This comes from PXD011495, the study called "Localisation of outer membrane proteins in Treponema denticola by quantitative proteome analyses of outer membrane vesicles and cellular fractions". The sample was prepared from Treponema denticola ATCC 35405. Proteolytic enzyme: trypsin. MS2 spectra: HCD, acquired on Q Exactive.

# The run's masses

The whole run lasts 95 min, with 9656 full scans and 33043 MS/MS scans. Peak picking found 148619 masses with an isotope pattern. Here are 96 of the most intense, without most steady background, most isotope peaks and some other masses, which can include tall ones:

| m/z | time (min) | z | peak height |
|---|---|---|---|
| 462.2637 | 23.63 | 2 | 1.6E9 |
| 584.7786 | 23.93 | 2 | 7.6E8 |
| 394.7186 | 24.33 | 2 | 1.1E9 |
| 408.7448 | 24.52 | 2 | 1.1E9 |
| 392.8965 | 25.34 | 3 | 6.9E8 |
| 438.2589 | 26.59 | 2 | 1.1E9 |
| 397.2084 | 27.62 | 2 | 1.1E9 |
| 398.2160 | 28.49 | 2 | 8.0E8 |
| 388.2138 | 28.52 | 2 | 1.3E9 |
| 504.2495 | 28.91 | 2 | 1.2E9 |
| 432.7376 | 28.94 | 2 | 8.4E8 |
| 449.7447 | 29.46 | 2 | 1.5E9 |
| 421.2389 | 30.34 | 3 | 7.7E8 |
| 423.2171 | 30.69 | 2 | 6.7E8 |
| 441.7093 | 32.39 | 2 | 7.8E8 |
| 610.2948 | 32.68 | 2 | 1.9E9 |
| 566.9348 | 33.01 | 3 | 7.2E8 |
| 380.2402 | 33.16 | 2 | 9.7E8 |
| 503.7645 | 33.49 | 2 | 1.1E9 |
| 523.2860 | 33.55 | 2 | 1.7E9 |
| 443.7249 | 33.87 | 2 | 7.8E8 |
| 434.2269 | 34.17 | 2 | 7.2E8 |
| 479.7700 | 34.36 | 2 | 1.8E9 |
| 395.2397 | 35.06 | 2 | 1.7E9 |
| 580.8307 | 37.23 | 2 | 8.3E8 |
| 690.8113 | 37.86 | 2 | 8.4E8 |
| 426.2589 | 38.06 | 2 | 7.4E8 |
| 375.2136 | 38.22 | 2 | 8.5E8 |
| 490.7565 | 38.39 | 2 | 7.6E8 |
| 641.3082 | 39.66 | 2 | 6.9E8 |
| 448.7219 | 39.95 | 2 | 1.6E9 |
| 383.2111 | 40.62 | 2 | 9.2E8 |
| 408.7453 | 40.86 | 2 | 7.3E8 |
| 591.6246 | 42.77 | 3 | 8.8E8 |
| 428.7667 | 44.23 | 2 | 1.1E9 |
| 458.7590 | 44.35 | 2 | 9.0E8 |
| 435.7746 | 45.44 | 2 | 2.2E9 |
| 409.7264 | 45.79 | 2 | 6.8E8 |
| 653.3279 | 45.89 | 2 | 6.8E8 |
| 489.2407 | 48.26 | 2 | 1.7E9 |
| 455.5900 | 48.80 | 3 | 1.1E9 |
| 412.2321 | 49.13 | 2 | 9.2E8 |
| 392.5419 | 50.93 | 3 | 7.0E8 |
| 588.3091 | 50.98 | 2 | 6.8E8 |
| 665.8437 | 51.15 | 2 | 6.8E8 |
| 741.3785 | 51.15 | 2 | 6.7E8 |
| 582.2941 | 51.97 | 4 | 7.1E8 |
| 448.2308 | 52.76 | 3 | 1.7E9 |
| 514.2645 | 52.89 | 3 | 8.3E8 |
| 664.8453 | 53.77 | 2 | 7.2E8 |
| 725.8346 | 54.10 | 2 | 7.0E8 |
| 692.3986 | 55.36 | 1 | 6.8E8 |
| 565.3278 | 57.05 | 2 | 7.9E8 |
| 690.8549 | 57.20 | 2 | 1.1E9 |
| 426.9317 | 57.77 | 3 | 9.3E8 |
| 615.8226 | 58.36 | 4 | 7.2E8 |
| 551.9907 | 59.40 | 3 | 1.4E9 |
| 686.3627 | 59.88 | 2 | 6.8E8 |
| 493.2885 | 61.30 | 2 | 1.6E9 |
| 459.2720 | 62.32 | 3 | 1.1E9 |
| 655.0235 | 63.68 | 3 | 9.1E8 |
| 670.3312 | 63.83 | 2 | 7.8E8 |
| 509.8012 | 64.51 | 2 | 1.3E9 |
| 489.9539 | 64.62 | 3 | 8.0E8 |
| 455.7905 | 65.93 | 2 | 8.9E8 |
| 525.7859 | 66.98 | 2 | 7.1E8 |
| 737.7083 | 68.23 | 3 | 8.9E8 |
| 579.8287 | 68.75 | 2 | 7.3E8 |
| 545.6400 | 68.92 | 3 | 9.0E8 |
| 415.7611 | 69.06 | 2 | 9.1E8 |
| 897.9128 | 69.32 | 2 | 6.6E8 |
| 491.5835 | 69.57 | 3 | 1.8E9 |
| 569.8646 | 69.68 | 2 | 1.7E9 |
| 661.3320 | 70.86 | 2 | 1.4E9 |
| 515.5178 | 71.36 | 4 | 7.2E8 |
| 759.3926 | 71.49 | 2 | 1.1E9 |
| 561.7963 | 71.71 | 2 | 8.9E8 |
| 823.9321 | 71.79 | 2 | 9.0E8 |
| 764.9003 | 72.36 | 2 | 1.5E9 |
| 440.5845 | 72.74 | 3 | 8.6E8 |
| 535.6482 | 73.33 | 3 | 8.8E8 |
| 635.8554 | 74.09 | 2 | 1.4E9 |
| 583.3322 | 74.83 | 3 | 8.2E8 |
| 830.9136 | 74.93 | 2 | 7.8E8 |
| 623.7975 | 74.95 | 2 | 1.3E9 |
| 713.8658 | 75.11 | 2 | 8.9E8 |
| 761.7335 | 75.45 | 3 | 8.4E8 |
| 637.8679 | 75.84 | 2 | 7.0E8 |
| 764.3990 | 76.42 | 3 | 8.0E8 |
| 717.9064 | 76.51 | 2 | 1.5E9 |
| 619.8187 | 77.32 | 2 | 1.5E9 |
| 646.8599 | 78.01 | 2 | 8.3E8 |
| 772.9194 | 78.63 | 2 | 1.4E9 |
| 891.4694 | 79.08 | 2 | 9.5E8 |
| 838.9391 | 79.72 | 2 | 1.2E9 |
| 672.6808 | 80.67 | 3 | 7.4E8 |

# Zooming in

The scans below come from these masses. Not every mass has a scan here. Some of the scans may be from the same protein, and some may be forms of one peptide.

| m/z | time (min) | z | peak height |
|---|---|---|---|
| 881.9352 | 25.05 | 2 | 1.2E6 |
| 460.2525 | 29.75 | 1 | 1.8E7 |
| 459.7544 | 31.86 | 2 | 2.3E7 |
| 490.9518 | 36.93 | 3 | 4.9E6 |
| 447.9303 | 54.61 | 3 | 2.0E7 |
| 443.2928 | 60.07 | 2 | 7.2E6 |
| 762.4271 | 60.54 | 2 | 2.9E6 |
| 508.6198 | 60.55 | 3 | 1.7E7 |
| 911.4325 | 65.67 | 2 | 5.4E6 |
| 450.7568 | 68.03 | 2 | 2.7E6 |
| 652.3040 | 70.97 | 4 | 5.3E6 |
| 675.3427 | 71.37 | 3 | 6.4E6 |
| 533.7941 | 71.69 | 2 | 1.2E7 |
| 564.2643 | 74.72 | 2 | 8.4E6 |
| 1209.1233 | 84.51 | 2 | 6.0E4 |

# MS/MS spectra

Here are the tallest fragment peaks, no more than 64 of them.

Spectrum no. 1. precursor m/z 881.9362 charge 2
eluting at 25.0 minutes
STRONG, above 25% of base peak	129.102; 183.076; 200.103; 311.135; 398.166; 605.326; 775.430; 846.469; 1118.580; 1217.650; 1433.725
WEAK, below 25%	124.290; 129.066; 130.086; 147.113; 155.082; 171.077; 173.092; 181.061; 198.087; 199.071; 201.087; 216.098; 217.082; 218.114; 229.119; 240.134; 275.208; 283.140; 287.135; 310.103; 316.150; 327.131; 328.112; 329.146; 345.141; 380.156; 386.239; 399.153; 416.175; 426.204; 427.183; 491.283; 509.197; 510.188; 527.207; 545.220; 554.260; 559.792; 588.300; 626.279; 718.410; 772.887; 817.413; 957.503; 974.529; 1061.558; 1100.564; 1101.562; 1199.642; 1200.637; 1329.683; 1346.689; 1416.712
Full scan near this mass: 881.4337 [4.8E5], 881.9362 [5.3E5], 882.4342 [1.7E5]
Peak annotations: y(11) 1118.580, b(3)-H2O 311.135, y(12) 1217.650, y(7) 775.430, y(8) 846.469, y(1)-H2O 129.102, y(5) 605.326, b(2)-H2O 183.076, int. AQ 200.103, y(14) 1433.725, b(4)-H2O 398.166, b(3) 329.146, y(2) 275.208, int. SE 217.082, y(10) 1061.558, int. SE-H2O 199.071, int. QS-H2O 198.087, y(11)-NH3 1101.562, y(4) 491.283, b(5)-H2O 527.207, y(13) 1346.689, y(9)-NH3 957.503, int. QS 216.098, b(4) 416.175, int. QSE-H2O 327.131, y(1) 147.113, int. AG 129.066, a(2) 173.092, b(5) 545.220, b(2) 201.087, y(11)-H2O 1100.564, int. QSE 345.141, y(5)-NH3 588.300, int. SEV 316.150, y(6) 718.410, y(12)-H2O isotope 1200.637, y(15)-NH3 2+ 772.887, int. EV 229.119, y(9) 974.529, b(4)-NH3 399.153, b(6)-H2O 626.279, y(11) 2+ 559.792, y(12)-H2O 1199.642, y(1)-NH3 130.086, y(3)-H2O 386.239, int. AQS 287.135
Interpretation: EAQSEVGSQAGLNSEKK selected as M+1
Probability: 0.99
From: Lipoprotein, putative (TDE_1110, Q73NP2)

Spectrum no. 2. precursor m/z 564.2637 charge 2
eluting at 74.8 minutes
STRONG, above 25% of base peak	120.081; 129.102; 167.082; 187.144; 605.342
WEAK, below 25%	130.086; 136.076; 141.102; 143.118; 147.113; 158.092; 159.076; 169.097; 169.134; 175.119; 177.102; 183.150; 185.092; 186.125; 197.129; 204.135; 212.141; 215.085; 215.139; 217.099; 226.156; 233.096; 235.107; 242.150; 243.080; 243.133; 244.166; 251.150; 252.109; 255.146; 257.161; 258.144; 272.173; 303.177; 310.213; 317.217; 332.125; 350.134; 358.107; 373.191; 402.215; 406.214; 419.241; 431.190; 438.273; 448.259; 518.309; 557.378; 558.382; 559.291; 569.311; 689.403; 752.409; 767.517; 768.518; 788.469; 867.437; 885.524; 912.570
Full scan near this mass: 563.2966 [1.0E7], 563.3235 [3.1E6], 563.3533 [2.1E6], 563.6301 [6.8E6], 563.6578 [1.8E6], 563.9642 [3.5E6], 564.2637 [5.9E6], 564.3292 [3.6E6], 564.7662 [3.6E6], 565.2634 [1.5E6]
Peak annotations: immonium F 120.081, y(5) 605.342, y(2)-NH3 255.146, y(1) 175.119, y(6) 752.409, y(3) 419.241, y(7) 867.437, y(2) 272.173, y(4) 518.309, b(2)-H2O 243.080, a(2) 233.096, int. FS 235.107, b(3)-H2O 358.107, y(3)-NH3 402.215, int. DFS-H2O 332.125, y(1)-NH3 158.092, y(5) 2+ 303.177, int. FS-H2O 217.099, int. DFS 350.134
Interpretation: EMDFSVFPR
Probability: 0.99
From: Lipoprotein, putative (TDE_1110, Q73NP2)

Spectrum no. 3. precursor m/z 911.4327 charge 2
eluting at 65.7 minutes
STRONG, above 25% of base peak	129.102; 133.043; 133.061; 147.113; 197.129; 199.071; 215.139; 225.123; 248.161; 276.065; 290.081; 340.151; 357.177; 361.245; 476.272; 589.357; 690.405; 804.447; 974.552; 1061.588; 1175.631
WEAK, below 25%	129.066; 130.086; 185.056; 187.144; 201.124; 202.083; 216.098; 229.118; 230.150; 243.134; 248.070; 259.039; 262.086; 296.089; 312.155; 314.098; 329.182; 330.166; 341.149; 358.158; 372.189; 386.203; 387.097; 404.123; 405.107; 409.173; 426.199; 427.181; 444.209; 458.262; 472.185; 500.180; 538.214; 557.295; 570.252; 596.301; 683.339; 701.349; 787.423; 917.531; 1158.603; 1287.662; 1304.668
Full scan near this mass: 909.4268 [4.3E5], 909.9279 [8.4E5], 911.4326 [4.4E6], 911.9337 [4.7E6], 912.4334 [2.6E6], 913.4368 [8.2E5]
Peak annotations: a(2) 215.139, y(2) 248.161, y(4) 476.272, b(2)-H2O 225.123, b(3)-H2O 340.151, immonium C(cam) 133.043, y(3) 361.245, int. DC(+57.02) 276.065, y(7) 804.447, y(1) 147.113, y(9) 974.552, y(6) 690.405, y(1)-H2O 129.102, int. C(+57.02)E 290.081, y(10) 1061.588, y(5) 589.357, y(11) 1175.631, a(3) 330.166, int. DC(+57.02)E 405.107, int. NTLD 444.209, y(1)-NH3 130.086, int. NT 216.098, y(11)-NH3 1158.603, int. C(+57.02)EN 404.123, b(2) 243.134, int. LD 229.118, y(2)-H2O 230.150, int. C(+57.02)E-CO 262.086, int. DC(+57.02)-CO 248.070, y(8) 917.531, y(7)-NH3 787.423, int. NS 202.083, y(12) 1304.668, int. LD-CO 201.124, b(3) 358.158, b(4)-H2O 500.180, int. NSGL 372.189, int. GLNT 386.203, int. DC(+57.02)E-H2O 387.097, y(4)-H2O 458.262, int. LNT 329.182
Interpretation: ELDC(+57.02)ENSGLNTLDLTK
Probability: 0.99
From: Lipoprotein, putative (TDE_1110, Q73NP2)

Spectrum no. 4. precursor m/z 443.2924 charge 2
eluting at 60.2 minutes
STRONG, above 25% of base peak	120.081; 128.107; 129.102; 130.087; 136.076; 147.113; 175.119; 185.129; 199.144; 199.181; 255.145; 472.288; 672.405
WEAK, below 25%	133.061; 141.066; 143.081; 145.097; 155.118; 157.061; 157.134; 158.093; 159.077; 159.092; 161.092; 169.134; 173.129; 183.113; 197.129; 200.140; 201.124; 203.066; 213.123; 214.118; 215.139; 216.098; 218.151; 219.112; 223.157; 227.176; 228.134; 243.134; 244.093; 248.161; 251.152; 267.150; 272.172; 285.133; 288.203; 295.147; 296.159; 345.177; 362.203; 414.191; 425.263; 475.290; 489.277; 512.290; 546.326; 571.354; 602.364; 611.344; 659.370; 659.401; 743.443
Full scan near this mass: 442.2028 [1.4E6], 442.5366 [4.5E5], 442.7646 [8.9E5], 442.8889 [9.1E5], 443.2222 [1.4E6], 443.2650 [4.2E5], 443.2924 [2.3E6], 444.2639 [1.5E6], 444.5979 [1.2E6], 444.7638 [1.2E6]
Peak annotations: y(1)-H2O 129.102, a(2) 199.181, y(1) 147.113, y(1)-NH3 130.087, y(5) 546.326, b(2) 227.176, y(3) 362.203, y(2) 248.161, y(4) 475.290, y(3)-NH3 345.177
Interpretation: LLIALNTK
Probability: 0.95
From: Lipoprotein, putative (TDE_1110, Q73NP2)

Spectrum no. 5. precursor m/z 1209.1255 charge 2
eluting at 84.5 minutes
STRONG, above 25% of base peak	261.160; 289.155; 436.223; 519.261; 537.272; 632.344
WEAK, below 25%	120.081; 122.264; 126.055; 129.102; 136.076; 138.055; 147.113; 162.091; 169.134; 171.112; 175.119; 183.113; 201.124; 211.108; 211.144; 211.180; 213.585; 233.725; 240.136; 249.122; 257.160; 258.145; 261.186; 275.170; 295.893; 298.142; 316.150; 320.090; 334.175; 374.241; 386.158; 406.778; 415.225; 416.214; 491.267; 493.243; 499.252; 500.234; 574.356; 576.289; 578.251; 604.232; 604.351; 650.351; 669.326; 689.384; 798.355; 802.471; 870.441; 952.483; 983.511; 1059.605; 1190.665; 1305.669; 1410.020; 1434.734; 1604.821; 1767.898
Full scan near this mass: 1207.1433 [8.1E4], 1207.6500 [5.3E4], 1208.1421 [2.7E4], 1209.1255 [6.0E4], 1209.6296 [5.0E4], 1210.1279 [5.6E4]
Peak annotations: b(4)-H2O 519.261, b(2) 289.155, a(2) 261.160, b(4) 537.272, b(5)-H2O 632.344, b(3) 436.223, y(5) 574.356, y(2)-NH3 258.145, y(6) 689.384, y(10) 1059.605, immonium F 120.081, b(7) 870.441, immonium Y 136.076, int. IDS 316.150, y(1) 147.113, y(1)-H2O 129.102, b(5) 650.351, y(15) 1604.821, y(2) 275.170, y(2)-H2O 257.160, y(3) 374.241, y(7) 802.471, y(12) 1305.669, int. IDS-H2O 298.142, int. LYG 334.175, y(16) 1767.898, y(13) 1434.734, int. SI 201.124, int. GL 171.112, int. SI-H2O 183.113, b(8) 983.511, int. FT 249.122
Interpretation: (+26.02)-VYFTLYGLEDMGSIIDSLVQK
Probability: 0.90
From: Lipoprotein, putative (TDE_1110, Q73NP2)

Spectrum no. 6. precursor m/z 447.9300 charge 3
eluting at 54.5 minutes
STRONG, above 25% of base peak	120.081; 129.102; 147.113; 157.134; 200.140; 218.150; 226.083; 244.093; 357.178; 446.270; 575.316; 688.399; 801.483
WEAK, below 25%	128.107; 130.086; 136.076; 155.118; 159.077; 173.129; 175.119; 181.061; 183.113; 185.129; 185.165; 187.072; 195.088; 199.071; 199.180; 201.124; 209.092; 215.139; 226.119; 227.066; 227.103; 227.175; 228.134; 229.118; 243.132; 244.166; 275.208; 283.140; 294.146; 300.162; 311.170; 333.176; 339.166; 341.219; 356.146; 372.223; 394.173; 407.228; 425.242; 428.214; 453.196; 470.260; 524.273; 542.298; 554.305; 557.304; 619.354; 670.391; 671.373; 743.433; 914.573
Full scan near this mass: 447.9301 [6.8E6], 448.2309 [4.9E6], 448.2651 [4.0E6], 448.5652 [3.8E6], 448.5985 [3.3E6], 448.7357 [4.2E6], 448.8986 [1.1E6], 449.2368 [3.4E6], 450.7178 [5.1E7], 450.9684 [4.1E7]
Peak annotations: a(2) 157.134, y(1)-H2O 129.102, y(6) 688.399, y(4) 446.270, y(1) 147.113, y(5) 575.316, int. LEN 357.178, y(7) 801.483, b(2) 185.129, y(1)-NH3 130.086, int. LEN-H2O 339.166, y(2) 275.208, y(5)-H2O 557.304, b(5)-NH3 524.273, y(8) 914.573, y(3)-NH3 372.223, int. LENL 470.260, y(6)-NH3 671.373, int. NLI 341.219, b(4) 428.214, y(6)-H2O 670.391
Interpretation: ALENLILEGNKK
Probability: 0.99
From: Lipoprotein, putative (TDE_1110, Q73NP2)

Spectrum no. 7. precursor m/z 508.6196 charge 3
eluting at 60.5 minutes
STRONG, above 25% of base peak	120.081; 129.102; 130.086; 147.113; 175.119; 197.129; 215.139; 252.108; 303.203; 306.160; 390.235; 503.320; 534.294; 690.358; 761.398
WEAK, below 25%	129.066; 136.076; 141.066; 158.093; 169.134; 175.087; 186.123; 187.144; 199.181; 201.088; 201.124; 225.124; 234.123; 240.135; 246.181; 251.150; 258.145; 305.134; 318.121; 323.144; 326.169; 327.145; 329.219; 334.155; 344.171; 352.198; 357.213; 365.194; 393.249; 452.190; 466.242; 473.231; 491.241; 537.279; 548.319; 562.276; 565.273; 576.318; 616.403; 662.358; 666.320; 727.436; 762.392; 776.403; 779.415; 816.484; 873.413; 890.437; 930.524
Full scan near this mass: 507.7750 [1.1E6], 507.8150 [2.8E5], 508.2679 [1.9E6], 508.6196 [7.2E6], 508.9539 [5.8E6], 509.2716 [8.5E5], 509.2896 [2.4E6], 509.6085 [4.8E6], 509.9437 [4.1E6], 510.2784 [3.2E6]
Peak annotations: y(4) 390.235, y(1)-H2O 129.102, y(1) 147.113, a(2) 215.139, b(6)-H2O 690.358, y(5) 503.320, y(1)-NH3 130.086, int. HN 252.108, b(7)-H2O 761.398, y(10) 2+ 534.294, y(3) 303.203, y(6) 616.403, b(5)-H2O 576.318, y(9) 930.524, b(8)-H2O 890.437, int. HNAE 452.190, int. IH 251.150, int. LSG-H2O 240.135, int. TIH 352.198, y(8) 816.484, int. AE 201.088, int. LSGV 357.213, b(2)-H2O 225.124, y(2) 246.181, int. LSG 258.145, b(3)-H2O 326.169, int. HNA 323.144, int. LS 201.124, y(7)-H2O 727.436, int. TIHN 466.242, int. IHN 365.194
Interpretation: ELTIHNAEILSGVK
Probability: 0.99
From: Lipoprotein, putative (TDE_1110, Q73NP2)

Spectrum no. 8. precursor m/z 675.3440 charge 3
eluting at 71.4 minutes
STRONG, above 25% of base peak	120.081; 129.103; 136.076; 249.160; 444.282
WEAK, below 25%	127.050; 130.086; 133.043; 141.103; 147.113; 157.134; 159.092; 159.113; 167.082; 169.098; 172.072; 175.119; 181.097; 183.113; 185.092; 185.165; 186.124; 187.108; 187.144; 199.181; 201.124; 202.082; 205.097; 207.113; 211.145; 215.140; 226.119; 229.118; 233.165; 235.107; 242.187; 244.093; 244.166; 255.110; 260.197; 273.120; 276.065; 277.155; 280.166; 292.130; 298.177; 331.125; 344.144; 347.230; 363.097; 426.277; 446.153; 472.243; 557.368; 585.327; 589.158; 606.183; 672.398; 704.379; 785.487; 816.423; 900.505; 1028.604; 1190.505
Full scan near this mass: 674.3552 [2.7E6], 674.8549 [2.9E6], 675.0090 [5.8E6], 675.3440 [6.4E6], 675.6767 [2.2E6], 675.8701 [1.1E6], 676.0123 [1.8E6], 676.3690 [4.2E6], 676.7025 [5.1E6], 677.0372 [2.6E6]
Peak annotations: immonium Y 136.076, y(1)-H2O 129.103, a(2) 249.160, y(4) 444.282, y(1) 147.113, y(1)-NH3 130.086, y(5) 557.368, y(2) 260.197, immonium C(cam) 133.043, int. C(+57.02)D 276.065, y(8) 900.505, int. SL 201.124, y(9) 1028.604, int. PS 185.092, int. PS-H2O 167.082, int. LPS-H2O 280.166, int. NE 244.093, y(3) 347.230, int. LPS 298.177, int. DLD 344.144, int. SNE 331.125, int. C(+57.02)DS 363.097, int. DSNE 446.153, int. DL 229.118, b(2) 277.155, y(4)-H2O 426.277, y(2)-H2O 242.187, y(7) 785.487, int. LP 211.145, int. KDLD 472.243, int. SL-H2O 183.113, y(6) 672.398, int. SN 202.082
Interpretation: LYC(+57.02)DSNEIKDLDLPSLK selected as M+1
Probability: 0.98
From: Lipoprotein, putative (TDE_1110, Q73NP2)

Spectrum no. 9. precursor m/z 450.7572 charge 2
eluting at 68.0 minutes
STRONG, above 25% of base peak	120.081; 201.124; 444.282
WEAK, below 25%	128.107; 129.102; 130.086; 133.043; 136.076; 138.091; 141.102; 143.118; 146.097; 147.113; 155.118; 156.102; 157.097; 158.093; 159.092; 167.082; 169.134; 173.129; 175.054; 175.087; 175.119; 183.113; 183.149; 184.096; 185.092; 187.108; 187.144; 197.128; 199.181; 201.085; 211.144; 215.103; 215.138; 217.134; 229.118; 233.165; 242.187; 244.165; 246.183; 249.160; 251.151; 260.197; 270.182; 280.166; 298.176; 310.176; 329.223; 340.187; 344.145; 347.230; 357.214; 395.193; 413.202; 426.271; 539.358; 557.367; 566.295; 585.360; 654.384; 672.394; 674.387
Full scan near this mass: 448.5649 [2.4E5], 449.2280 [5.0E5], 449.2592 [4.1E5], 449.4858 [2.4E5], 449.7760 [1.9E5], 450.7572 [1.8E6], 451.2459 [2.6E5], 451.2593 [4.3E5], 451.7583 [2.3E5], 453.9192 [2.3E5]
Peak annotations: a(2) 201.124, y(4) 444.282, y(1)-H2O 129.102, y(1) 147.113, b(2) 229.118, int. LPS-H2O 280.166, y(2) 260.197, int. PS 185.092, y(6) 672.394, y(1)-NH3 130.086, int. PS-H2O 167.082, y(3) 347.230, int. LPS 298.176, y(5) 557.367, y(4)-H2O 426.271, b(3) 344.145, int. LP 211.144, int. LP-CO 183.149, int. PS-CO 157.097, y(2)-H2O 242.187, int. DLPS 413.202, y(6)-H2O 654.384, y(3)-H2O 329.223, y(5)-H2O 2+ 270.182, y(5)-H2O 539.358
Interpretation: DLDLPSLK
Probability: 0.98
From: Lipoprotein, putative (TDE_1110, Q73NP2)

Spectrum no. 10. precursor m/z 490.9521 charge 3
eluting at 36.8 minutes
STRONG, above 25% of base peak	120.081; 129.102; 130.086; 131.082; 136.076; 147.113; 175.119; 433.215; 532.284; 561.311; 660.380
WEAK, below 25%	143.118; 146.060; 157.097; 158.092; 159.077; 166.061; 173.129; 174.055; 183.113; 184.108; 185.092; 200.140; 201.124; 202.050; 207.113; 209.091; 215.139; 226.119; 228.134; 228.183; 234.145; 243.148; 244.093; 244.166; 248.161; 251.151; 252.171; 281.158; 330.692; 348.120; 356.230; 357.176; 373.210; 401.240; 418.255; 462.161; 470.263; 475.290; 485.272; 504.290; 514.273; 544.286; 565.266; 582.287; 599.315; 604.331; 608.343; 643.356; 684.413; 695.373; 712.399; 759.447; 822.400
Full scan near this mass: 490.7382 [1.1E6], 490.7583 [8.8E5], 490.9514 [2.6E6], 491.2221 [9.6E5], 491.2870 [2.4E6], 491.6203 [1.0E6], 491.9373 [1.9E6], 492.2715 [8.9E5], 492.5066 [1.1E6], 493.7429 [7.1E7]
Peak annotations: y(1)-H2O 129.102, y(6) 660.380, y(5) 561.311, y(1) 147.113, y(1)-NH3 130.086, b(6) 712.399, b(5) 599.315, b(5)-NH3 582.287, int. IEN 357.176, y(7) 759.447, b(6)-NH3 695.373, b(2)-NH3 226.119, y(6)-NH3 643.356, b(2) 243.148, y(4) 504.290, b(3) 356.230, y(6) 2+ 330.692, y(5)-NH3 544.286, int. IENL 470.263, y(5) 2+ 281.158, b(4) 485.272
Interpretation: NKIENLVVGSNRK
Probability: 0.99
From: Lipoprotein, putative (TDE_1110, Q73NP2)

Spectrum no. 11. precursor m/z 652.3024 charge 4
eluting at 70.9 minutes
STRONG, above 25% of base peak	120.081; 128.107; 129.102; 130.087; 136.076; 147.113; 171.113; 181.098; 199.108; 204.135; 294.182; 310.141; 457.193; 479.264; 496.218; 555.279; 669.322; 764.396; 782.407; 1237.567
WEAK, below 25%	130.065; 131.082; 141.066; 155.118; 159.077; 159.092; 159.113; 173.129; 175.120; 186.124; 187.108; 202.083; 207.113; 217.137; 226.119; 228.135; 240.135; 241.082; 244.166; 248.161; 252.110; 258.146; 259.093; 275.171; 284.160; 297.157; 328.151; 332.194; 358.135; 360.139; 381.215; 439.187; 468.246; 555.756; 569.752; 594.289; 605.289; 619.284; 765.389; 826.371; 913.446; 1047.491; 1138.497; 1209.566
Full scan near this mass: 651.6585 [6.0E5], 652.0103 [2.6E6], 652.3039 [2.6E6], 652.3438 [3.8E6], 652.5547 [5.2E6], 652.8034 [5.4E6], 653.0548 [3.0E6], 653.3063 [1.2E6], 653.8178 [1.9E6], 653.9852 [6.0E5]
Peak annotations: y(1)-H2O 129.102, immonium F 120.081, y(6) 669.322, y(1) 147.113, y(7) 782.407, int. PT-H2O 181.098, b(10) 1237.567, y(1)-NH3 130.087, y(5) 555.279, y(2) 294.182, int. PTEE 457.193, int. PTE-H2O 310.141, b(8) 2+ 496.218, int. PT 199.108, int. PT-CO 171.113, y(7)-H2O 764.396, immonium Y 136.076, y(3) 381.215, y(4) 468.246, int. PTE 328.151, a(2) 159.077, b(10) 2+ 619.284, int. EE-H2O 241.082, b(9) 2+ 569.752, int. NS 202.083, int. EE 259.093, b(9) 1138.497, y(8) 913.446, int. TEE 360.139, int. LN 228.135, a(10) 1209.566, int. HN 252.110, b(3)-H2O 297.157
Interpretation: ADKYFDHNFVPTEEMLNSSSFK
Probability: 0.99
From: Lipoprotein, putative (TDE_1110, Q73NP2)

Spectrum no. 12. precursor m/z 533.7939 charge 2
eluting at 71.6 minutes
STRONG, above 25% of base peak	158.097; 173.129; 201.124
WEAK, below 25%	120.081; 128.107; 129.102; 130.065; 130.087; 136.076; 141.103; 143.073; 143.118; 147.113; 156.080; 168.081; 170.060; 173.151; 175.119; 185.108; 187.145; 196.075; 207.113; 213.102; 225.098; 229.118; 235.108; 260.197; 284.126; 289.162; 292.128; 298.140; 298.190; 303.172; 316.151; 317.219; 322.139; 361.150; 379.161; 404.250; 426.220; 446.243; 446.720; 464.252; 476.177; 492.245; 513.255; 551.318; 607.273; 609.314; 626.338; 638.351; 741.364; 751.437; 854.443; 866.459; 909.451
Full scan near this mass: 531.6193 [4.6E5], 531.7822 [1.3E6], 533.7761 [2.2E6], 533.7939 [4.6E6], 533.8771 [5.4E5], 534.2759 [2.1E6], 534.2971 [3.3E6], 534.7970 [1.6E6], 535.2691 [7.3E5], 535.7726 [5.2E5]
Peak annotations: a(2) 173.129, b(2) 201.124, b(3) 316.151, y(6) 638.351, y(8) 866.459, y(4) 404.250, immonium F 120.081, y(1)-H2O 129.102, y(3) 317.219, y(1) 147.113, int. LD 229.118, y(5) 551.318, y(7) 751.437, y(1)-NH3 130.087, int. SF 235.108, b(3)-H2O 298.140, y(2) 260.197, int. SF-CO 207.113, int. SFSG 379.161, int. FSG 292.128, int. SFS 322.139
Interpretation: SLDISFSGLK
Probability: 0.99
From: Lipoprotein, putative (TDE_1110, Q73NP2)

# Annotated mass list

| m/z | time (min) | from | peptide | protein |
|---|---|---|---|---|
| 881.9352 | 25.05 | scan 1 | EAQSEVGSQAGLNSEKK selected as M+1 | Lipoprotein, putative (Q73NP2) |
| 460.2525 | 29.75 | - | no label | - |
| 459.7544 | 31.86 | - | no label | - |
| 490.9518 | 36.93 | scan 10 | NKIENLVVGSNRK | Lipoprotein, putative (Q73NP2) |
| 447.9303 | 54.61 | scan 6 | ALENLILEGNKK | Lipoprotein, putative (Q73NP2) |
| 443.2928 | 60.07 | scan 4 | LLIALNTK | Lipoprotein, putative (Q73NP2) |
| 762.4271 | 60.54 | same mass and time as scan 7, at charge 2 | ELTIHNAEILSGVK | Lipoprotein, putative (Q73NP2) |
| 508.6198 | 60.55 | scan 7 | ELTIHNAEILSGVK | Lipoprotein, putative (Q73NP2) |
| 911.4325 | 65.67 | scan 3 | ELDC(+57.02)ENSGLNTLDLTK | Lipoprotein, putative (Q73NP2) |
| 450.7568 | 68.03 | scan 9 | DLDLPSLK | Lipoprotein, putative (Q73NP2) |
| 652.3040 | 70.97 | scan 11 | ADKYFDHNFVPTEEMLNSSSFK | Lipoprotein, putative (Q73NP2) |
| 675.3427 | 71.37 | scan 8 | LYC(+57.02)DSNEIKDLDLPSLK selected as M+1 | Lipoprotein, putative (Q73NP2) |
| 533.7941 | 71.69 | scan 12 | SLDISFSGLK | Lipoprotein, putative (Q73NP2) |
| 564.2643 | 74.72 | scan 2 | EMDFSVFPR | Lipoprotein, putative (Q73NP2) |
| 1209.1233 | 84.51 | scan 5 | (+26.02)-VYFTLYGLEDMGSIIDSLVQK | Lipoprotein, putative (Q73NP2) |

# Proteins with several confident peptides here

- Scans 1, 2, 3, 4, 5, 6, 7, 8, 9, 10, 11 and 12: 12 peptides of Lipoprotein, putative (TDE_1110, Q73NP2). These scans cover residues 34-50, 132-145, 154-163, 172-183, 207-215, 239-254, 292-299, 303-319, 329-341, 389-410 and 414-434 of its 439 residues.